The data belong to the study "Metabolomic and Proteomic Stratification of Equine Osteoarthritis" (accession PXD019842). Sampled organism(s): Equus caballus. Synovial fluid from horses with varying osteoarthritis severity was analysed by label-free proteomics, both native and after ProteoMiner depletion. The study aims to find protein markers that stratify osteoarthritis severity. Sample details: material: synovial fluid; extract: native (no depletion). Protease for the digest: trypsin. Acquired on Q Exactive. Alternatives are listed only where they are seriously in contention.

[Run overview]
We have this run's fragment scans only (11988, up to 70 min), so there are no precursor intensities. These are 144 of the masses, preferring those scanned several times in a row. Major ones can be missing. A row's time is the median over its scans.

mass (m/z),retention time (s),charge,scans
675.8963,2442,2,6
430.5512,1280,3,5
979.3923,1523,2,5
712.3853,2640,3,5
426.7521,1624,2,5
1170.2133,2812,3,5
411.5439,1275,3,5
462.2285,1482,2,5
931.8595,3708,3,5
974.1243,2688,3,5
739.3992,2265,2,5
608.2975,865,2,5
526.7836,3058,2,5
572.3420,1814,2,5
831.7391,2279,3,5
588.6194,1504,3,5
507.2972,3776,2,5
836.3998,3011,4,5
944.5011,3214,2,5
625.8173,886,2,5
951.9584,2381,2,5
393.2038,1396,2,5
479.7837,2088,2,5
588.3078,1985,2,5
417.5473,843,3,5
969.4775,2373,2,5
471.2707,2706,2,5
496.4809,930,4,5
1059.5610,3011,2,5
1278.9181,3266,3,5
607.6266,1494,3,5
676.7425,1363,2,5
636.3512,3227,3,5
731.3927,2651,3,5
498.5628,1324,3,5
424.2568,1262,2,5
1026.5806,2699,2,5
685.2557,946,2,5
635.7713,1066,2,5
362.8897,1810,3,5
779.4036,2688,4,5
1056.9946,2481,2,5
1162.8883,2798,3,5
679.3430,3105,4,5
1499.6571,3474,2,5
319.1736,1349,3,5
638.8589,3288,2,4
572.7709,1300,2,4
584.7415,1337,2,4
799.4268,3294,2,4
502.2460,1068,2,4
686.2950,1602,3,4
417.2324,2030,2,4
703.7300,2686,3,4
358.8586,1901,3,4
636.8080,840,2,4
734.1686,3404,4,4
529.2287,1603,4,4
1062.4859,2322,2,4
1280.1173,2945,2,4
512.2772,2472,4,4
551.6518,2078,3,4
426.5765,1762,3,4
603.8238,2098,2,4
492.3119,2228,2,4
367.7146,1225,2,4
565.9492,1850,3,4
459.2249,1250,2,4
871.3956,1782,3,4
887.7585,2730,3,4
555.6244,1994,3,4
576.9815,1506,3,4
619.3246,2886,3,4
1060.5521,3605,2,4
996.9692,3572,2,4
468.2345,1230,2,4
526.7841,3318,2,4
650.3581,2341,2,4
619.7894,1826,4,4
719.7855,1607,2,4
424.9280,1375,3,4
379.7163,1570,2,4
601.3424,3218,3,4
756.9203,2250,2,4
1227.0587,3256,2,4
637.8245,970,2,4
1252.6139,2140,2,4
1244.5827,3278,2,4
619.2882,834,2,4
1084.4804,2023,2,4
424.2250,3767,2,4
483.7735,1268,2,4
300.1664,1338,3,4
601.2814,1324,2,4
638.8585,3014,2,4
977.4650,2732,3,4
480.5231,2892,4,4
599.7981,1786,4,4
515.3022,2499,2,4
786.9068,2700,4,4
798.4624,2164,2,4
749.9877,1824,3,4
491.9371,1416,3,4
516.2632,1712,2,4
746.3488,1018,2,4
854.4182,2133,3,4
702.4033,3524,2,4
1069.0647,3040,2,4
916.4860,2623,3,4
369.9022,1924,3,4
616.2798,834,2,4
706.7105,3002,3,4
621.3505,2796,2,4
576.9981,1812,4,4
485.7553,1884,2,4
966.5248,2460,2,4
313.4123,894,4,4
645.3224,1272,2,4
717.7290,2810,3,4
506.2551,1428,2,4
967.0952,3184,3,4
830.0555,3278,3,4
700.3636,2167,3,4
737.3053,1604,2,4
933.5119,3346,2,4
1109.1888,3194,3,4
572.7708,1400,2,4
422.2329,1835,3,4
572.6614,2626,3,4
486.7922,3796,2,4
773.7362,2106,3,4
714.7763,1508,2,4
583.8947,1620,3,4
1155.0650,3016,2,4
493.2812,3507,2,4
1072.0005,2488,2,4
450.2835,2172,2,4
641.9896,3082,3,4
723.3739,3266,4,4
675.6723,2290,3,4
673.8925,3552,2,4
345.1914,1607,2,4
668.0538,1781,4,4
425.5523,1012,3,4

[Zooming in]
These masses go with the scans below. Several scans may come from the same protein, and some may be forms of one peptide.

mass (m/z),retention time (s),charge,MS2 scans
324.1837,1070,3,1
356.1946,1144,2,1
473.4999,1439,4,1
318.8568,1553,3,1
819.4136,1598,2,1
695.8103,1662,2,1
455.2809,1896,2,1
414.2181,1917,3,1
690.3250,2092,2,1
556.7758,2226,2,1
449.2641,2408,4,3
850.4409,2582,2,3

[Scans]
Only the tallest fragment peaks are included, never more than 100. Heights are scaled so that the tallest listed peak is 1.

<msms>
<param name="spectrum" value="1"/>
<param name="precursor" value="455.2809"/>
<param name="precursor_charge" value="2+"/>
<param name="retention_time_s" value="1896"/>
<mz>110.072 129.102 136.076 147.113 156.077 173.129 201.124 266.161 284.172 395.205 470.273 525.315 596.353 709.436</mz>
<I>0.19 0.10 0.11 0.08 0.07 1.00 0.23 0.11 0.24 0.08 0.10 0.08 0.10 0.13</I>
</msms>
Matches:
  SILAIQHK (prob. 0.99)
Source protein: Immunoglobulin heavy constant mu (IGHM, A0A5F5PLA4)
Interpreted peaks: 110.072 imm. H, 129.102 y1-H2O, 147.113 y1, 173.129 a2, 201.124 b2, 266.161 y2-H2O, 284.172 y2, 395.205 y3-NH3, 525.315 y4, 596.353 y5, 709.436 y6

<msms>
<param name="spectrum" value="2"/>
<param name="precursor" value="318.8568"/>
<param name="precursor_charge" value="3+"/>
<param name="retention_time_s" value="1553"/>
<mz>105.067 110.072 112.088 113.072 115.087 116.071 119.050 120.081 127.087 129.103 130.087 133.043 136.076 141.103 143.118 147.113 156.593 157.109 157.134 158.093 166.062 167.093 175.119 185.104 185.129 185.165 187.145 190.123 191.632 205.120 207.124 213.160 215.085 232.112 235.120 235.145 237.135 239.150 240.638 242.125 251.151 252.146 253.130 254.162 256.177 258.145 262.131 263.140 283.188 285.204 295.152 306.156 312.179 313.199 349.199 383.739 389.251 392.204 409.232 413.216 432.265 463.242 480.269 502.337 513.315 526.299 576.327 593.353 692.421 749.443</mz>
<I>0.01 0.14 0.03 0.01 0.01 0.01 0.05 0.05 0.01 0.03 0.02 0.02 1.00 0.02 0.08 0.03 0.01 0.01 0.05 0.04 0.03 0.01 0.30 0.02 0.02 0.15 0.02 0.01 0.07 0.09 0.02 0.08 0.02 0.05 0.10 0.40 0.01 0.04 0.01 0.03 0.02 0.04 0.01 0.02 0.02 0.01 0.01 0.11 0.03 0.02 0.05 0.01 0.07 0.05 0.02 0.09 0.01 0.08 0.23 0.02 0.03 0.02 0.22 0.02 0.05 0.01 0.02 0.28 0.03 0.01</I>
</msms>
Matches:
  VYVLAPHR (prob. 0.99)
Source protein: Immunoglobulin heavy constant mu (IGHM, A0A5F5PLA4)
Interpreted peaks: 110.072 imm. H, 112.088 imm. R-NH3, 136.076 imm. Y, 156.593 y2++, 157.109 y1-H2O, 157.134 int LA-CO, 158.093 y1-NH3, 175.119 y1, 185.129 int LA, 185.165 int VL-CO, 205.120 y3++, 207.124 int PH-CO, 213.160 int VL, 235.120 int PH, 235.145 a2, 240.638 y4++, 263.140 b2, 295.152 y2-NH3, 306.156 int APH, 312.179 y2, 392.204 y3-NH3, 409.232 y3, 463.242 y4-NH3, 480.269 y4, 576.327 y5-NH3, 593.353 y5, 692.421 y6

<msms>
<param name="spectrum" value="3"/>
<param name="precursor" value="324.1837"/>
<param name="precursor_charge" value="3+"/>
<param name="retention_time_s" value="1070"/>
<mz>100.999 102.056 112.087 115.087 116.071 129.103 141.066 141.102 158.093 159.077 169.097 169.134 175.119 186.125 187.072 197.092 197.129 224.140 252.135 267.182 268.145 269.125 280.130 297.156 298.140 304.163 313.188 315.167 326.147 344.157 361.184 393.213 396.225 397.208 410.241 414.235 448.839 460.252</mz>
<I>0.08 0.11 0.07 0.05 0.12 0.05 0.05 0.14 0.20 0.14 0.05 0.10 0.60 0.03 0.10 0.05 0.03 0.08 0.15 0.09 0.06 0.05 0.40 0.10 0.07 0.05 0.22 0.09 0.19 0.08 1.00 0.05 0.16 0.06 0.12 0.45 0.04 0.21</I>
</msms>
Matches:
  [+57.0215]-EKVPVGER (prob. 0.70)
  E[+57.0215]KVPVGER (prob. 0.10)
  EK[+57.0215]VPVGER (prob. 0.10)
Source protein: Haptoglobin (LOC100067869, F6XWM5)
Interpreted peaks, assuming the first: 102.056 imm. E, 112.087 imm. R-NH3, 158.093 y1-NH3, 159.077 a1, 169.134 int VP-CO, 175.119 y1, 187.072 b1, 197.129 int VP, 297.156 b2-H2O, 298.140 b2-NH3, 304.163 y2, 315.167 b2, 344.157 y3-NH3, 361.184 y3, 396.225 b3-H2O, 397.208 b3-NH3, 414.235 b3, 460.252 y4

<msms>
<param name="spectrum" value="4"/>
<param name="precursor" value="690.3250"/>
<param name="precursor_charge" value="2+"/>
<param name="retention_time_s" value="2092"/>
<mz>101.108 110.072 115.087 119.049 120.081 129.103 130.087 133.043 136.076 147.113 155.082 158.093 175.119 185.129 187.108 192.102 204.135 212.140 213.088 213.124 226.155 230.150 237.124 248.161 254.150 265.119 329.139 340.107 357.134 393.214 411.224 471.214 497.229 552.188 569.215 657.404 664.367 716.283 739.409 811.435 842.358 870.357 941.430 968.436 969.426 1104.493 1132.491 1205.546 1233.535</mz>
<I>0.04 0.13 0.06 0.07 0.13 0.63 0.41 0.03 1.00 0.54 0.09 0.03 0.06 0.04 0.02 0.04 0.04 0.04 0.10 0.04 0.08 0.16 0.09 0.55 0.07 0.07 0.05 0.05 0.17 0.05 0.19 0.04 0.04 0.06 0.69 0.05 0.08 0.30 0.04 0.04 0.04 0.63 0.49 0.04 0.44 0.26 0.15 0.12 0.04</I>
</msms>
Matches:
  C[+39.9949]GRPDFPGVYTK (prob. 0.70)
  none of these (prob. 0.30)
Source protein: Complement factor I (CFI, A0A9L0RE17), if the peptide is right
Interpreted peaks: 101.108 imm. K, 120.081 imm. F, 129.103 y1-H2O, 130.087 y1-NH3, 136.076 imm. Y, 147.113 y1, 155.082 int PG, 213.088 int PD, 230.150 y2-H2O, 237.124 int YT-CO, 248.161 y2, 254.150 int PGV, 265.119 int YT, 329.139 a3, 340.107 b3-NH3, 357.134 b3, 393.214 y3-H2O, 411.224 y3, 552.188 b5-NH3, 569.215 b5, 664.367 y6, 716.283 b6, 811.435 y7, 842.358 a8, 870.357 b8, 941.430 a9, 969.426 b9, 1104.493 a10, 1132.491 b10, 1205.546 a11, 1233.535 b11

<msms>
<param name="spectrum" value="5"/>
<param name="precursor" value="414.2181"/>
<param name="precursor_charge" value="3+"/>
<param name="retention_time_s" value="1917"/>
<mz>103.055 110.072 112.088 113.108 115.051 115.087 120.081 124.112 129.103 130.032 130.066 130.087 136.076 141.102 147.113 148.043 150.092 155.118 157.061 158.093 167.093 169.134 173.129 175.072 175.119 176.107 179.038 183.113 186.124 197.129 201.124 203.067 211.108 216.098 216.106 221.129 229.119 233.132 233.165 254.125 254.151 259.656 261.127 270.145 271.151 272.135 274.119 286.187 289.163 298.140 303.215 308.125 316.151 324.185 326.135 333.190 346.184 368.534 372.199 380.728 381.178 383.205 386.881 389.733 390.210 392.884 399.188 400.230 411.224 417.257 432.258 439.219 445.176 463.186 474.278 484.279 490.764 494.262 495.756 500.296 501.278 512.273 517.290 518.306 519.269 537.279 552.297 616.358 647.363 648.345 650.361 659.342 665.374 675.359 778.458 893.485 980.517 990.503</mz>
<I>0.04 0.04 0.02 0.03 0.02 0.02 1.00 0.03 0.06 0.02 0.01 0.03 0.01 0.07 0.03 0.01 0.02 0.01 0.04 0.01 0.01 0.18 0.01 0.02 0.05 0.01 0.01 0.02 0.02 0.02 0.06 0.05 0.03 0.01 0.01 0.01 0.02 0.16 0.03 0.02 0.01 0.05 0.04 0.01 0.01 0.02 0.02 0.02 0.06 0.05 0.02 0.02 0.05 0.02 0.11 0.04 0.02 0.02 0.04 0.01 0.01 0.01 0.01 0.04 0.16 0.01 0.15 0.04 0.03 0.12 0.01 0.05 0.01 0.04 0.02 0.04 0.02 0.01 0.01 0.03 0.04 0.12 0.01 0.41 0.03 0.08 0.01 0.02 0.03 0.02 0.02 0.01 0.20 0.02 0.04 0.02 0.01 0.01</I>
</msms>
Matches:
  M[+15.9949]LSDLFTNRK (prob. 0.99)
Source protein: Carboxylic ester hydrolase (LOC100050685, A0A9L0SFT5)
Interpreted peaks: 112.088 imm. R-NH3, 120.081 imm. F, 129.103 y1-H2O, 130.087 y1-NH3, 147.113 y1, 173.129 int LS-CO, 175.072 int SD-CO, 183.113 int LS-H2O, 197.129 b2-CH4SO, 201.124 int LS, 203.067 int SD, 216.098 int TN, 229.119 int DL, 233.132 a2, 259.656 y4++, 261.127 b2, 271.151 int NR, 286.187 y2-NH3, 298.140 int LSD-H2O, 303.215 y2, 316.151 int LSD, 324.185 y5-H2O++, 333.190 y5++, 372.199 int TNR, 380.728 y6-H2O++, 389.733 y6++, 392.884 prec-CH4SO+++, 399.188 b4-CH4SO, 400.230 y3-NH3, 417.257 y3, 445.176 b4-H2O, 463.186 b4, 490.764 y8++, 500.296 y4-H2O, 501.278 y4-NH3, 512.273 b5-CH4SO, 518.306 y4, 519.269 int FTNR, 647.363 y5-H2O, 648.345 y5-NH3, 659.342 b6-CH4SO, 665.374 y5, 778.458 y6, 893.485 y7, 980.517 y8

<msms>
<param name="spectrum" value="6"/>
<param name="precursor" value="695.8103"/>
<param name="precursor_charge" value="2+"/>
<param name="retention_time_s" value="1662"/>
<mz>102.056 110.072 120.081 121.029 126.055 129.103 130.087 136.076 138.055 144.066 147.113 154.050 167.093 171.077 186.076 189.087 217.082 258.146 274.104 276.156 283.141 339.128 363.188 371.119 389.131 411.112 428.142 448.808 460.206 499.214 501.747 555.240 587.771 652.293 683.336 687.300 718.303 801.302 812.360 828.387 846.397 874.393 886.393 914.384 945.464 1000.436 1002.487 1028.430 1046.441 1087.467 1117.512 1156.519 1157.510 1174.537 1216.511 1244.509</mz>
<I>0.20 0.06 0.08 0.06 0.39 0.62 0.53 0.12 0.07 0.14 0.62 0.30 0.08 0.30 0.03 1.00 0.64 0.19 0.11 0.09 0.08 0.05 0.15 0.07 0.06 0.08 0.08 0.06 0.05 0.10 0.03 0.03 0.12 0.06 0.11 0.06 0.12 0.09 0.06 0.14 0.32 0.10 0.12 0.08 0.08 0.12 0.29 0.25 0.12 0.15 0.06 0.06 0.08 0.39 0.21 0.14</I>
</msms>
Matches: no confident match

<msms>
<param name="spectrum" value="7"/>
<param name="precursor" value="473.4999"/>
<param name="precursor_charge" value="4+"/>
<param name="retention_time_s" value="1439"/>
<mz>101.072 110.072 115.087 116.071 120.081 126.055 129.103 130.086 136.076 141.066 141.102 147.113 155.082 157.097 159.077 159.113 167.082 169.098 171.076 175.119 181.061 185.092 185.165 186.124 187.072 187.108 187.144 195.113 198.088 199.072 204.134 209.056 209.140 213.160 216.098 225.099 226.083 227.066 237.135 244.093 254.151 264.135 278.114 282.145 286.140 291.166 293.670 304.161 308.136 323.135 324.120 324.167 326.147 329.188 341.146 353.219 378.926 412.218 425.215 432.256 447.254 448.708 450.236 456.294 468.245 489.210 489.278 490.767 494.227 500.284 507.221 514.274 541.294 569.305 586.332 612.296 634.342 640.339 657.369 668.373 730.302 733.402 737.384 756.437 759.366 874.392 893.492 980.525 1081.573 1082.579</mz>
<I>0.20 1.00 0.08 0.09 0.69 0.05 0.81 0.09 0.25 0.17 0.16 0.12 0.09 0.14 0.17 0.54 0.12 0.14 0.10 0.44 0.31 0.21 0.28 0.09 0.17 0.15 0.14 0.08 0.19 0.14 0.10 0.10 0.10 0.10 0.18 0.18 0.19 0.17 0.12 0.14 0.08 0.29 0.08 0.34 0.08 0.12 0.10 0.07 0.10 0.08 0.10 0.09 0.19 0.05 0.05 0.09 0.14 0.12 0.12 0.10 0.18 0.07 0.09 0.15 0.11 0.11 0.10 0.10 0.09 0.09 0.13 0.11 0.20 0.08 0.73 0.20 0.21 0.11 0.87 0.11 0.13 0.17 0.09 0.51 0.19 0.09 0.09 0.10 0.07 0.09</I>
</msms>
Matches:
  QDPPSVSVTSHVAPGKER (prob. 0.99)
Source protein: Zinc-alpha-2-glycoprotein (AZGP1, A0A3Q2I8Y6)
Interpreted peaks: 101.072 a1, 110.072 imm. H, 175.119 y1, 216.098 a2, 226.083 b2-H2O, 227.066 b2-NH3, 244.093 b2, 264.135 int PPS-H2O, 282.145 int PPS, 293.670 y5++, 304.161 y2, 308.136 int TSH-H2O, 323.135 b3-H2O, 324.120 b3-NH3, 324.167 int SHV, 326.147 int TSH, 329.188 y6++, 341.146 b3, 412.218 int PGKE, 425.215 int VTSH, 432.256 y3, 447.254 y8++, 468.245 int PPSVS, 489.278 y4, 490.767 y9++, 507.221 b5-H2O, 541.294 y10++, 569.305 y5-NH3, 586.332 y5, 634.342 y12++, 640.339 y6-NH3, 657.369 y6, 756.437 y7, 893.492 y8, 980.525 y9, 1081.573 y10, 1082.579 y10 isotope

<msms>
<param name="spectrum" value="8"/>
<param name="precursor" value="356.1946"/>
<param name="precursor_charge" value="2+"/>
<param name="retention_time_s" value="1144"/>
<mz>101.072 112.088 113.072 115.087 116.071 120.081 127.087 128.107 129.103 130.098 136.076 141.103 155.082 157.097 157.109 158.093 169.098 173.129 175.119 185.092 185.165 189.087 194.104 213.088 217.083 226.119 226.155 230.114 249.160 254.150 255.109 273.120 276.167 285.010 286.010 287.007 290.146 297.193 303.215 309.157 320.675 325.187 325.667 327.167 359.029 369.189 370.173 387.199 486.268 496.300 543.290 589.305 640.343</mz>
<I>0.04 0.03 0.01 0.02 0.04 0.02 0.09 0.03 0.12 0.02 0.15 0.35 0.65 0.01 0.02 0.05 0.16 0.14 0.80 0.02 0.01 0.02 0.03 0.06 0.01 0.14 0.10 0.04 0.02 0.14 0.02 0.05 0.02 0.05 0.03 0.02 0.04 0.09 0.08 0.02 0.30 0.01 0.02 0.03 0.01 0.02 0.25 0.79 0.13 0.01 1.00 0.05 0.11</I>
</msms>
Matches:
  VS[-18.0106]GVPDR (prob. 0.85)
  none of these (prob. 0.15)
Source protein: a variant or close relative of Immmunoglobulin lambda light chain variable region (IGL, A0A0A1E6K4)
Interpreted peaks: 112.088 imm. R-NH3, 129.103 int GV-CO, 141.103 a2, 157.097 int GV, 157.109 y1-H2O, 158.093 y1-NH3, 169.098 b2, 175.119 y1, 185.092 int PD-CO, 213.088 int PD, 226.119 b3, 254.150 int GVP, 273.120 y2-NH3, 290.146 y2, 297.193 a4, 325.187 b4, 369.189 y3-H2O, 370.173 y3-NH3, 387.199 y3, 486.268 y4, 543.290 y5

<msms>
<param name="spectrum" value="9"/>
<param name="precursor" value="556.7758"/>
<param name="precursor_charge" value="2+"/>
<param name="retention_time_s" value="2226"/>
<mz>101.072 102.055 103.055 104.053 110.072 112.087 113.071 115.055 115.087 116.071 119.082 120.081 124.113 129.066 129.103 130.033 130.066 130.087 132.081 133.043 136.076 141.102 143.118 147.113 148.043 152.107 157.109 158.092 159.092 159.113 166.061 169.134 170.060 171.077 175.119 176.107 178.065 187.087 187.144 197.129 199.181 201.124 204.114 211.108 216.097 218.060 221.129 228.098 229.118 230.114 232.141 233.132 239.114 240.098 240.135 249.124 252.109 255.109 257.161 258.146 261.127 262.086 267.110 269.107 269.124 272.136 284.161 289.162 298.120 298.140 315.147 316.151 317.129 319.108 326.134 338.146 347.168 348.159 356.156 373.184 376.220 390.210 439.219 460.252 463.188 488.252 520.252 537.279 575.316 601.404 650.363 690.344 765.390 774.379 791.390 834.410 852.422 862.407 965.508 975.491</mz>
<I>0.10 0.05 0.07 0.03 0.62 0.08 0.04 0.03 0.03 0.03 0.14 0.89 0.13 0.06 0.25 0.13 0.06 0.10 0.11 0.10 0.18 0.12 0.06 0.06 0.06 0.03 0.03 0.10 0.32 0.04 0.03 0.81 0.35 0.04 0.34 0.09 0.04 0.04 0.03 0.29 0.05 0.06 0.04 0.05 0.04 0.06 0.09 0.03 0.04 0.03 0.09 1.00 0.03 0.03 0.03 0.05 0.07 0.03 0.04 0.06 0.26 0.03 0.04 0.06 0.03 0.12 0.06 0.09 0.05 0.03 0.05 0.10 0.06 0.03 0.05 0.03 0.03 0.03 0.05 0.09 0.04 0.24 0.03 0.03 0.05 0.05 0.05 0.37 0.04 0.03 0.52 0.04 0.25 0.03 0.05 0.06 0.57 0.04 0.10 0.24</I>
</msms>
Against scan 5, this peptide measures about 128.10 Da lighter. The peaks in common include scan 5's b2 and b4. Shifted by that mass: that scan's y2 to 175.119 (y1 here), y3 to 289.162 (y2 here), y4 to 390.210 (y3 here), y5 to 537.279 (y4 here), y6 to 650.363 (y5 here).
Matches:
  M[+15.9949]LSDLFTNR (prob. 0.99)
Source protein: Carboxylic ester hydrolase (LOC100050685, A0A9L0SFT5)
Interpreted peaks: 104.053 imm. M, 112.087 imm. R-NH3, 120.081 imm. F, 157.109 y1-H2O, 158.092 y1-NH3, 175.119 y1, 197.129 b2-CH4SO, 201.124 int LS, 216.097 int TN, 221.129 int FT-CO, 229.118 int DL, 233.132 a2, 249.124 int FT, 261.127 b2, 272.136 y2-NH3, 284.161 b3-CH4SO, 289.162 y2, 298.140 int LSD-H2O, 316.151 int LSD, 348.159 b3, 373.184 y3-NH3, 390.210 y3, 463.188 b4, 520.252 y4-NH3, 537.279 y4, 650.363 y5, 765.390 y6, 834.410 y7-H2O, 852.422 y7, 965.508 y8

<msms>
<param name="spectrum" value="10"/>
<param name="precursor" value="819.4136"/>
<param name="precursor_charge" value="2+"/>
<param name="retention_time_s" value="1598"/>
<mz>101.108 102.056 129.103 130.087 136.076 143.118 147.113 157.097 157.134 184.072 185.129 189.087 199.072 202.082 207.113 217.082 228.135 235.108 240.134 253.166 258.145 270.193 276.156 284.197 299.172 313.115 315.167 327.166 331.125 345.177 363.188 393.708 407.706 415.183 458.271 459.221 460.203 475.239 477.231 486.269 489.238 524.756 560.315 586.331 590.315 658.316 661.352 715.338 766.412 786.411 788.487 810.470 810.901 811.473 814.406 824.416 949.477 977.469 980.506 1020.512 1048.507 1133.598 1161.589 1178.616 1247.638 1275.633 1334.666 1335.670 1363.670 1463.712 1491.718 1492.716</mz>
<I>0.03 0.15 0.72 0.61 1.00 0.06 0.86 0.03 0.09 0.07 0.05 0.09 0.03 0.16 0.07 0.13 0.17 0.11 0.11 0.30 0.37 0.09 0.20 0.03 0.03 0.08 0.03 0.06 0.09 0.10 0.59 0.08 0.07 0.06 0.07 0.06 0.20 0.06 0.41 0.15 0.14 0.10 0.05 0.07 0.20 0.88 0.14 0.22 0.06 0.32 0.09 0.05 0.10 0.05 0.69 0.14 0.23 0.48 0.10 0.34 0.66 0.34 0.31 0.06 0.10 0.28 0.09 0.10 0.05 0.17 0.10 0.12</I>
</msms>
Matches:
  LRSEGDGVYALNSEK (prob. 0.99)
Source protein: Haptoglobin (LOC100067869, F6XWM5)
Interpreted peaks: 101.108 imm. K, 102.056 imm. E, 129.103 y1-H2O, 130.087 y1-NH3, 136.076 imm. Y, 147.113 y1, 157.097 int GV, 157.134 int AL-CO, 184.072 int NS-H2O, 185.129 int AL, 189.087 int SE-CO, 199.072 int SE-H2O, 202.082 int NS, 207.113 int YA-CO, 217.082 int SE, 228.135 int LN, 235.108 int YA, 253.166 b2-NH3, 258.145 y2-H2O, 270.193 b2, 276.156 y2, 299.172 int ALN, 313.115 int NSE-H2O, 315.167 int LNS, 331.125 int NSE, 345.177 y3-H2O, 363.188 y3, 407.706 b8++, 458.271 a4, 459.221 y4-H2O, 460.203 y4-NH3, 477.231 y4, 486.269 b4, 489.238 b9++, 524.756 b10++, 590.315 y5, 658.316 b6, 661.352 y6, 715.338 b7, 786.411 a8, 810.901 prec-NH3++, 814.406 b8, 824.416 y7, 949.477 a9, 977.469 b9, 980.506 y9, 1020.512 a10, 1048.507 b10, 1133.598 a11, 1161.589 b11, 1247.638 a12, 1275.633 b12, 1463.712 a14, 1491.718 b14, 1492.716 b14 isotope

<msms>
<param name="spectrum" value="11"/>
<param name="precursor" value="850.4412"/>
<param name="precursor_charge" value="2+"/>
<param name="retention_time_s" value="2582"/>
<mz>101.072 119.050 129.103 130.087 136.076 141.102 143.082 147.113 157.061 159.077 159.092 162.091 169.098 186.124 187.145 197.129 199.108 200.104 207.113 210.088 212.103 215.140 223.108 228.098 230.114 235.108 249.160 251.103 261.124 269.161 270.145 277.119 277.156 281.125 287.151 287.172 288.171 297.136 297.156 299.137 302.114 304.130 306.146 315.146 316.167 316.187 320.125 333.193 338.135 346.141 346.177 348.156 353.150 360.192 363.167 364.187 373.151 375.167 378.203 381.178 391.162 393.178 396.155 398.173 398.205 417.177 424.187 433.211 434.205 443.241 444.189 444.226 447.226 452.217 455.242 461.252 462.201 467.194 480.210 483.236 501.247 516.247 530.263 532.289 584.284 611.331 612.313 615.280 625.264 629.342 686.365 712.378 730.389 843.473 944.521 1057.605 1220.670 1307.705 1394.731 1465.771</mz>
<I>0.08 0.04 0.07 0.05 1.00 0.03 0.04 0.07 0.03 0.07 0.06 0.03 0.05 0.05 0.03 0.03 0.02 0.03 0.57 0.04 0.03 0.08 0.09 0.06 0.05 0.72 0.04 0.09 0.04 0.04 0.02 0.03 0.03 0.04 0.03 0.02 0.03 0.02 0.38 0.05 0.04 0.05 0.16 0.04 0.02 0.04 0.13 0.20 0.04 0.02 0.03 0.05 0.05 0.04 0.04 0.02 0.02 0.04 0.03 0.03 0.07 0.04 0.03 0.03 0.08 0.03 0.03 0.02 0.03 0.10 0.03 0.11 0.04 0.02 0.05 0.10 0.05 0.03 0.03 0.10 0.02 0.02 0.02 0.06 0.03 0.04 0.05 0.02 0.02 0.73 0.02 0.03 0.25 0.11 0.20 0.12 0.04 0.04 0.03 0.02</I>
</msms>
Matches:
  YAASSYLTLTPAQWK (prob. 0.99)
Source protein: a variant or close relative of Immmunoglobulin lambda light chain variable region (IGL, A0A0A1E6K4)
Interpreted peaks: 101.072 imm. Q, 129.103 y1-H2O, 130.087 y1-NH3, 136.076 imm. Y, 141.102 int PA-CO, 143.082 int AA, 147.113 y1, 159.077 int AS, 159.092 imm. W, 169.098 int PA, 187.145 int LT-CO, 197.129 int LT-H2O, 199.108 int TP, 200.104 int AQ, 207.113 a2, 212.103 int AAS-H2O, 215.140 int LT, 223.108 int SY-CO, 230.114 int AAS, 235.108 b2, 249.160 int YL-CO, 251.103 int SY, 270.145 int TPA, 277.156 int YL, 287.151 int QW-CO, 297.156 int PAQ, 306.146 b3, 315.146 int QW, 316.167 y2-NH3, 316.187 int TLT, 320.125 int SSY-H2O, 333.193 y2, 338.135 int SSY, 346.177 int SYL-H2O, 360.192 int YLT-H2O, 364.187 int SYL, 375.167 b4-H2O, 378.203 int YLT, 393.178 b4, 398.205 int TPAQ, 443.241 y3-H2O, 444.226 y3-NH3, 452.217 a5, 461.252 y3, 462.201 b5-H2O, 480.210 b5, 483.236 int PAQW, 532.289 y4, 612.313 y5-NH3, 625.264 b6-H2O, 629.342 y5, 712.378 y6-H2O, 730.389 y6, 843.473 y7, 944.521 y8, 1057.605 y9, 1220.670 y10, 1307.705 y11, 1394.731 y12, 1465.771 y13

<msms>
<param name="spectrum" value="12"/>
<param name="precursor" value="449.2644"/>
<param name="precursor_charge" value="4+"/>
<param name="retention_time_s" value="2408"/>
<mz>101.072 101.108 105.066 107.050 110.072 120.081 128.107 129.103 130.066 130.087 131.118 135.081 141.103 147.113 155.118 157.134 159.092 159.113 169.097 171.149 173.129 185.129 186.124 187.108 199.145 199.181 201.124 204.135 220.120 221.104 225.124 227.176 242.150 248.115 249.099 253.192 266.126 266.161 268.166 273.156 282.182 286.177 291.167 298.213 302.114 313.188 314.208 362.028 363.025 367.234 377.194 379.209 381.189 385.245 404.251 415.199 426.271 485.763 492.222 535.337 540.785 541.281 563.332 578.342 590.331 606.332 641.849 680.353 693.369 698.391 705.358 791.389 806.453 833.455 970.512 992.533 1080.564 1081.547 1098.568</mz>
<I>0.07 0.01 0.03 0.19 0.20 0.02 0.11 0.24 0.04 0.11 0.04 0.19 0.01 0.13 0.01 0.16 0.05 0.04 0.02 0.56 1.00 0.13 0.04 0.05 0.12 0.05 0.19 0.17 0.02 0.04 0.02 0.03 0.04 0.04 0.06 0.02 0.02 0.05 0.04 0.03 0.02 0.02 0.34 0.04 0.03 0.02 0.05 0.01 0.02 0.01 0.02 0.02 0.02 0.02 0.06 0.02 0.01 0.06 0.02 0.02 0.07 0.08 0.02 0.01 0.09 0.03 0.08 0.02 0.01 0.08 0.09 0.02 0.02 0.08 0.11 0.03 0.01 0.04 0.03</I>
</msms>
Matches:
  VVSILAIQHKDWLSGK (prob. 0.99)
Source protein: Immunoglobulin heavy constant mu (IGHM, A0A5F5PLA4)
Interpreted peaks: 101.072 imm. Q, 101.108 imm. K, 110.072 imm. H, 129.103 y1-H2O, 130.087 y1-NH3, 147.113 y1, 157.134 int LA-CO, 159.092 imm. W, 171.149 a2, 173.129 int SI-CO, 185.129 int LA, 186.124 y2-H2O, 187.108 y2-NH3, 199.145 b2, 199.181 int IL-CO, 201.124 int SI, 204.135 y2, 227.176 int IL, 242.150 int IQ, 266.126 int QH, 266.161 int HK, 268.166 b3-H2O, 273.156 y3-H2O, 286.177 b3, 291.167 y3, 298.213 int ILA, 302.114 int DW, 313.188 int AIQ, 314.208 int SIL, 379.209 int IQH, 381.189 int HKD, 385.245 int SILA, 404.251 y4, 415.199 int DWL, 426.271 int LAIQ, 485.763 y8++, 540.785 y9-H2O++, 541.281 y9-NH3++, 590.331 y5, 606.332 y10++, 641.849 y11++, 698.391 y12++, 705.358 y6, 833.455 y7, 970.512 y8, 1080.564 y9-H2O, 1081.547 y9-NH3, 1098.568 y9

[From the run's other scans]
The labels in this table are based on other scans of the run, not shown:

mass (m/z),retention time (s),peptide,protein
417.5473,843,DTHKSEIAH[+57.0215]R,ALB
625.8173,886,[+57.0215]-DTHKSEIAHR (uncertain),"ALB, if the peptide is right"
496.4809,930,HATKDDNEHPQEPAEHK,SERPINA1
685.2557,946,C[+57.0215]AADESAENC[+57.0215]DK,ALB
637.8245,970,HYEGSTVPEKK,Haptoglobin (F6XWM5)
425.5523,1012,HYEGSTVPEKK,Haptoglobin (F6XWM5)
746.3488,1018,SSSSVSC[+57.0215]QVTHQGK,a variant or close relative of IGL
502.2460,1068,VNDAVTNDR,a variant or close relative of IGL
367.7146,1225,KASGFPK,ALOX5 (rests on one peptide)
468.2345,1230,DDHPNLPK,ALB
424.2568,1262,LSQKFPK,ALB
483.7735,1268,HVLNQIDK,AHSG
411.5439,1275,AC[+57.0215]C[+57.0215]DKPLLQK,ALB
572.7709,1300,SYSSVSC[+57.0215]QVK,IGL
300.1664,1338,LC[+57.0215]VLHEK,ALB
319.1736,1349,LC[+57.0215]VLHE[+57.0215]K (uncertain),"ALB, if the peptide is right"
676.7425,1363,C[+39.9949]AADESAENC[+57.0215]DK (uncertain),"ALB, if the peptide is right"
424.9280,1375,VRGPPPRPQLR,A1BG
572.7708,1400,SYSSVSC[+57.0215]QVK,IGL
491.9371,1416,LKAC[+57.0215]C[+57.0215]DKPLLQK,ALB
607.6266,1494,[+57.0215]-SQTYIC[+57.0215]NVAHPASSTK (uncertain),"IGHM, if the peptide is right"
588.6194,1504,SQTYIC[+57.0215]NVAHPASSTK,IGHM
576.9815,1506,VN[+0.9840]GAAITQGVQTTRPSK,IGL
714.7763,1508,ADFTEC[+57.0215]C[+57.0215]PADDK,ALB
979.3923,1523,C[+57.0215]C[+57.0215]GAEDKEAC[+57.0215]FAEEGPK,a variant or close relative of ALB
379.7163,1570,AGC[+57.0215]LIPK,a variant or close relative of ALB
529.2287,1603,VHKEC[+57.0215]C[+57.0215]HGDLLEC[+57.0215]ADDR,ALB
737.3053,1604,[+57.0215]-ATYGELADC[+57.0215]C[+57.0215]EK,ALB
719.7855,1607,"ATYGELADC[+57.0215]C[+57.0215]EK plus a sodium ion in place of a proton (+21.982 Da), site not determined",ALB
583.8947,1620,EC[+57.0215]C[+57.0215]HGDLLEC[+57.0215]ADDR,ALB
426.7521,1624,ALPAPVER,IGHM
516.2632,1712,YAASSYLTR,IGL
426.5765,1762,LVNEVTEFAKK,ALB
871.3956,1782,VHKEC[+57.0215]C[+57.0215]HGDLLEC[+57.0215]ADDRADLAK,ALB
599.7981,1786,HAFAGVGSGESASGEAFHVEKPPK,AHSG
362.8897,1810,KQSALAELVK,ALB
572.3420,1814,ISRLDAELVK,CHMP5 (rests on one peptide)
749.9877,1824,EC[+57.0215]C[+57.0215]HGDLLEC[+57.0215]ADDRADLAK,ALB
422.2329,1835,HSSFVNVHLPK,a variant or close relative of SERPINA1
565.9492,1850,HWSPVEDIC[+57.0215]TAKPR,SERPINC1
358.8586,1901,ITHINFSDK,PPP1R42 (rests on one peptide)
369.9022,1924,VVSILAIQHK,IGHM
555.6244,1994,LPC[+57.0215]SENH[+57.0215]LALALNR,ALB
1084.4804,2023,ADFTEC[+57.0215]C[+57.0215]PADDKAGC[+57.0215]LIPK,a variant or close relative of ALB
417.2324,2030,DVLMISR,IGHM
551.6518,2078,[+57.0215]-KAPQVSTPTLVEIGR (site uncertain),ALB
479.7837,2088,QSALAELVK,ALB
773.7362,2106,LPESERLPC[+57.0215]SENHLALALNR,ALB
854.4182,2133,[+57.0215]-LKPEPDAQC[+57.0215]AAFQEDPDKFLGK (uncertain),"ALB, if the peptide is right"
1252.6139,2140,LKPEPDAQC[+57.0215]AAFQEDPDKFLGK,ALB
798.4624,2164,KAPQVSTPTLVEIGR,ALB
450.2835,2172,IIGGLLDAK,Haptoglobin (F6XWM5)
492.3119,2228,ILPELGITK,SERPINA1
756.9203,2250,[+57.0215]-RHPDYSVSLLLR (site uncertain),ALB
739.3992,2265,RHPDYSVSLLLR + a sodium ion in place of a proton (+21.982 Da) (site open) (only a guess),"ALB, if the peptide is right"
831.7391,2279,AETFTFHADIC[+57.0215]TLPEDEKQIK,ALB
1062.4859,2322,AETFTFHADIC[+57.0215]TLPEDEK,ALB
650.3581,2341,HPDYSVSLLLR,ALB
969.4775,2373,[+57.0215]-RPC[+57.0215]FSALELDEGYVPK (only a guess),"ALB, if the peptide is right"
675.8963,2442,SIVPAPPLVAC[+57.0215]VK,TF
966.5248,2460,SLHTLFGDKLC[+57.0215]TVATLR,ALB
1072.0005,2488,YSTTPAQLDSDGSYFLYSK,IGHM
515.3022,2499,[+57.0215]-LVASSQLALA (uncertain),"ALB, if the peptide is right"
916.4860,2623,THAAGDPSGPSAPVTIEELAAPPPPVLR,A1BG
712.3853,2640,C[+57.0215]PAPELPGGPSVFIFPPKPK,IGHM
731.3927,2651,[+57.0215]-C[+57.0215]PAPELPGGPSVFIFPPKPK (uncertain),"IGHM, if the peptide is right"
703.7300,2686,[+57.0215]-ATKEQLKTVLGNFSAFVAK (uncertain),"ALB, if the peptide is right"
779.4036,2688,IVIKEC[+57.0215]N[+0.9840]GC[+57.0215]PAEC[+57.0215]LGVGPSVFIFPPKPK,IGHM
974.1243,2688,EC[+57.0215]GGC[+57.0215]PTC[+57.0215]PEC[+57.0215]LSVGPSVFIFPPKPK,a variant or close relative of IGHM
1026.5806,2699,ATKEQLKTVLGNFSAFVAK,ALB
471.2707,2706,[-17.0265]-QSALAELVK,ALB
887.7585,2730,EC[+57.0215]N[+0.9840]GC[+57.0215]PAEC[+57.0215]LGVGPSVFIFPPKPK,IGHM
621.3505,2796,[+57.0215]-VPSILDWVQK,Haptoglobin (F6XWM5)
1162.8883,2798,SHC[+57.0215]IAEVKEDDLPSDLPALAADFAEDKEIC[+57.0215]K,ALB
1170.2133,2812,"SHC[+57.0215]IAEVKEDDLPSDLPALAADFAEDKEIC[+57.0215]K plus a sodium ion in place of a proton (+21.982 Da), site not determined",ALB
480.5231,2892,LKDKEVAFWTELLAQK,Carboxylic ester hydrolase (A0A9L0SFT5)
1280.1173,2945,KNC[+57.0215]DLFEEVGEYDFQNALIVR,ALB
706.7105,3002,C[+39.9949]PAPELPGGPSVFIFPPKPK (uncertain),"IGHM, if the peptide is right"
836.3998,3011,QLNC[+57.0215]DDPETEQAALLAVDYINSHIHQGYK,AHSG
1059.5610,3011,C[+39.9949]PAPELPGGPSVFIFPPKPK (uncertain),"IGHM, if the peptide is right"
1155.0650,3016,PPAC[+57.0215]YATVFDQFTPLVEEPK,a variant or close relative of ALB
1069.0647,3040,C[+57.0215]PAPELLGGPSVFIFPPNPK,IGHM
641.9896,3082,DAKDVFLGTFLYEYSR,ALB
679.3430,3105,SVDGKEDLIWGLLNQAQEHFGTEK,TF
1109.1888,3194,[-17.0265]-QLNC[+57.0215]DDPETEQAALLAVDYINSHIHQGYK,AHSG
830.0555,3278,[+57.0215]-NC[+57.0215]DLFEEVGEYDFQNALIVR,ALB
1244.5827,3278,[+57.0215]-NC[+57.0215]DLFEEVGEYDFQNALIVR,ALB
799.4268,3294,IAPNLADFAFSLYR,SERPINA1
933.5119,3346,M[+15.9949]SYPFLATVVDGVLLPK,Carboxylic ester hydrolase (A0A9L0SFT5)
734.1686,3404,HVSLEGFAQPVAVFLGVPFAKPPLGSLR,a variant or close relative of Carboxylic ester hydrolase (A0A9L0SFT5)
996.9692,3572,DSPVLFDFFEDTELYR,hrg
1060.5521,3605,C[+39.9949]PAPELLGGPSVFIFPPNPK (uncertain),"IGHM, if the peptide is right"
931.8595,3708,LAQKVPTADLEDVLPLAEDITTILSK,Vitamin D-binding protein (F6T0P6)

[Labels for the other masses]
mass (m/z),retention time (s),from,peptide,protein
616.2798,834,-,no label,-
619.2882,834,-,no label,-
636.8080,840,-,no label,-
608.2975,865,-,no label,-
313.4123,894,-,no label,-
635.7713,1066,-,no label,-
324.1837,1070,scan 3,[+57.0215]-EKVPVGER (site uncertain),Haptoglobin (F6XWM5)
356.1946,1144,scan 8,VS[-18.0106]GVPDR,a variant or close relative of IGL
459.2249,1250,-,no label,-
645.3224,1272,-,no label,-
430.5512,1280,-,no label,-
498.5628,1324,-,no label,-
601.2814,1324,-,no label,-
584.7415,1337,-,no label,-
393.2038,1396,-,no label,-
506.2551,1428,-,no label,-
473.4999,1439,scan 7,QDPPSVSVTSHVAPGKER,AZGP1
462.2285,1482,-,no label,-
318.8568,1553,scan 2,VYVLAPHR,IGHM
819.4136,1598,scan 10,LRSEGDGVYALNSEK,Haptoglobin (F6XWM5)
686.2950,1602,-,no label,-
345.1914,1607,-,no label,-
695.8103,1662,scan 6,no label,-
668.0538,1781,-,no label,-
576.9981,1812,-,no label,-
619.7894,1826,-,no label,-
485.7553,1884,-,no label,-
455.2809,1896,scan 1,SILAIQHK,IGHM
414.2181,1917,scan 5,M[+15.9949]LSDLFTNRK,Carboxylic ester hydrolase (A0A9L0SFT5)
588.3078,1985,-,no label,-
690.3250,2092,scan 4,C[+39.9949]GRPDFPGVYTK (uncertain),"CFI, if the peptide is right"
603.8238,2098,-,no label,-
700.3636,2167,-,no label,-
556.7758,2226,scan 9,M[+15.9949]LSDLFTNR,Carboxylic ester hydrolase (A0A9L0SFT5)
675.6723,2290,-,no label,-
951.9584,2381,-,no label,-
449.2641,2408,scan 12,VVSILAIQHKDWLSGK,IGHM
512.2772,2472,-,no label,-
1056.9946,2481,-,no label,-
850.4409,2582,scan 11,YAASSYLTLTPAQWK,a variant or close relative of IGL
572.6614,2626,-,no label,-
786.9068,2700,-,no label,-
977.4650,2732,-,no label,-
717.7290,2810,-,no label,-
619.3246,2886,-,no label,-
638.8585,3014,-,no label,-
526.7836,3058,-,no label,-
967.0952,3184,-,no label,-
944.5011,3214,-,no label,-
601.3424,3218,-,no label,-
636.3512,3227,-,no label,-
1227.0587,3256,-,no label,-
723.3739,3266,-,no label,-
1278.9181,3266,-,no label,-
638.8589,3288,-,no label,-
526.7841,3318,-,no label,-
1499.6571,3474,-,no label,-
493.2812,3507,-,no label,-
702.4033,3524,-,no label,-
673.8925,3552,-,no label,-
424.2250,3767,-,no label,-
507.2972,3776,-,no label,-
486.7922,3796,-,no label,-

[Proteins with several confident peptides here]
- Scans 1, 2 and 12: 3 peptides of Immunoglobulin heavy constant mu (IGHM, A0A5F5PLA4). These scans cover residues 309-324 and 355-362 of its 525 residues.
- Scans 3 and 10: 2 peptides of Haptoglobin (LOC100067869, F6XWM5). These scans cover residues 77-91 and 214-221 of its 366 residues.
- Scans 5 and 9: 2 peptides of Carboxylic ester hydrolase (LOC100050685, A0A9L0SFT5). These scans cover residues 97-106 of its 550 residues.
- Scans 8 and 11: 2 peptides of Immmunoglobulin lambda light chain variable region (IGL, A0A0A1E6K4) or of its close relatives.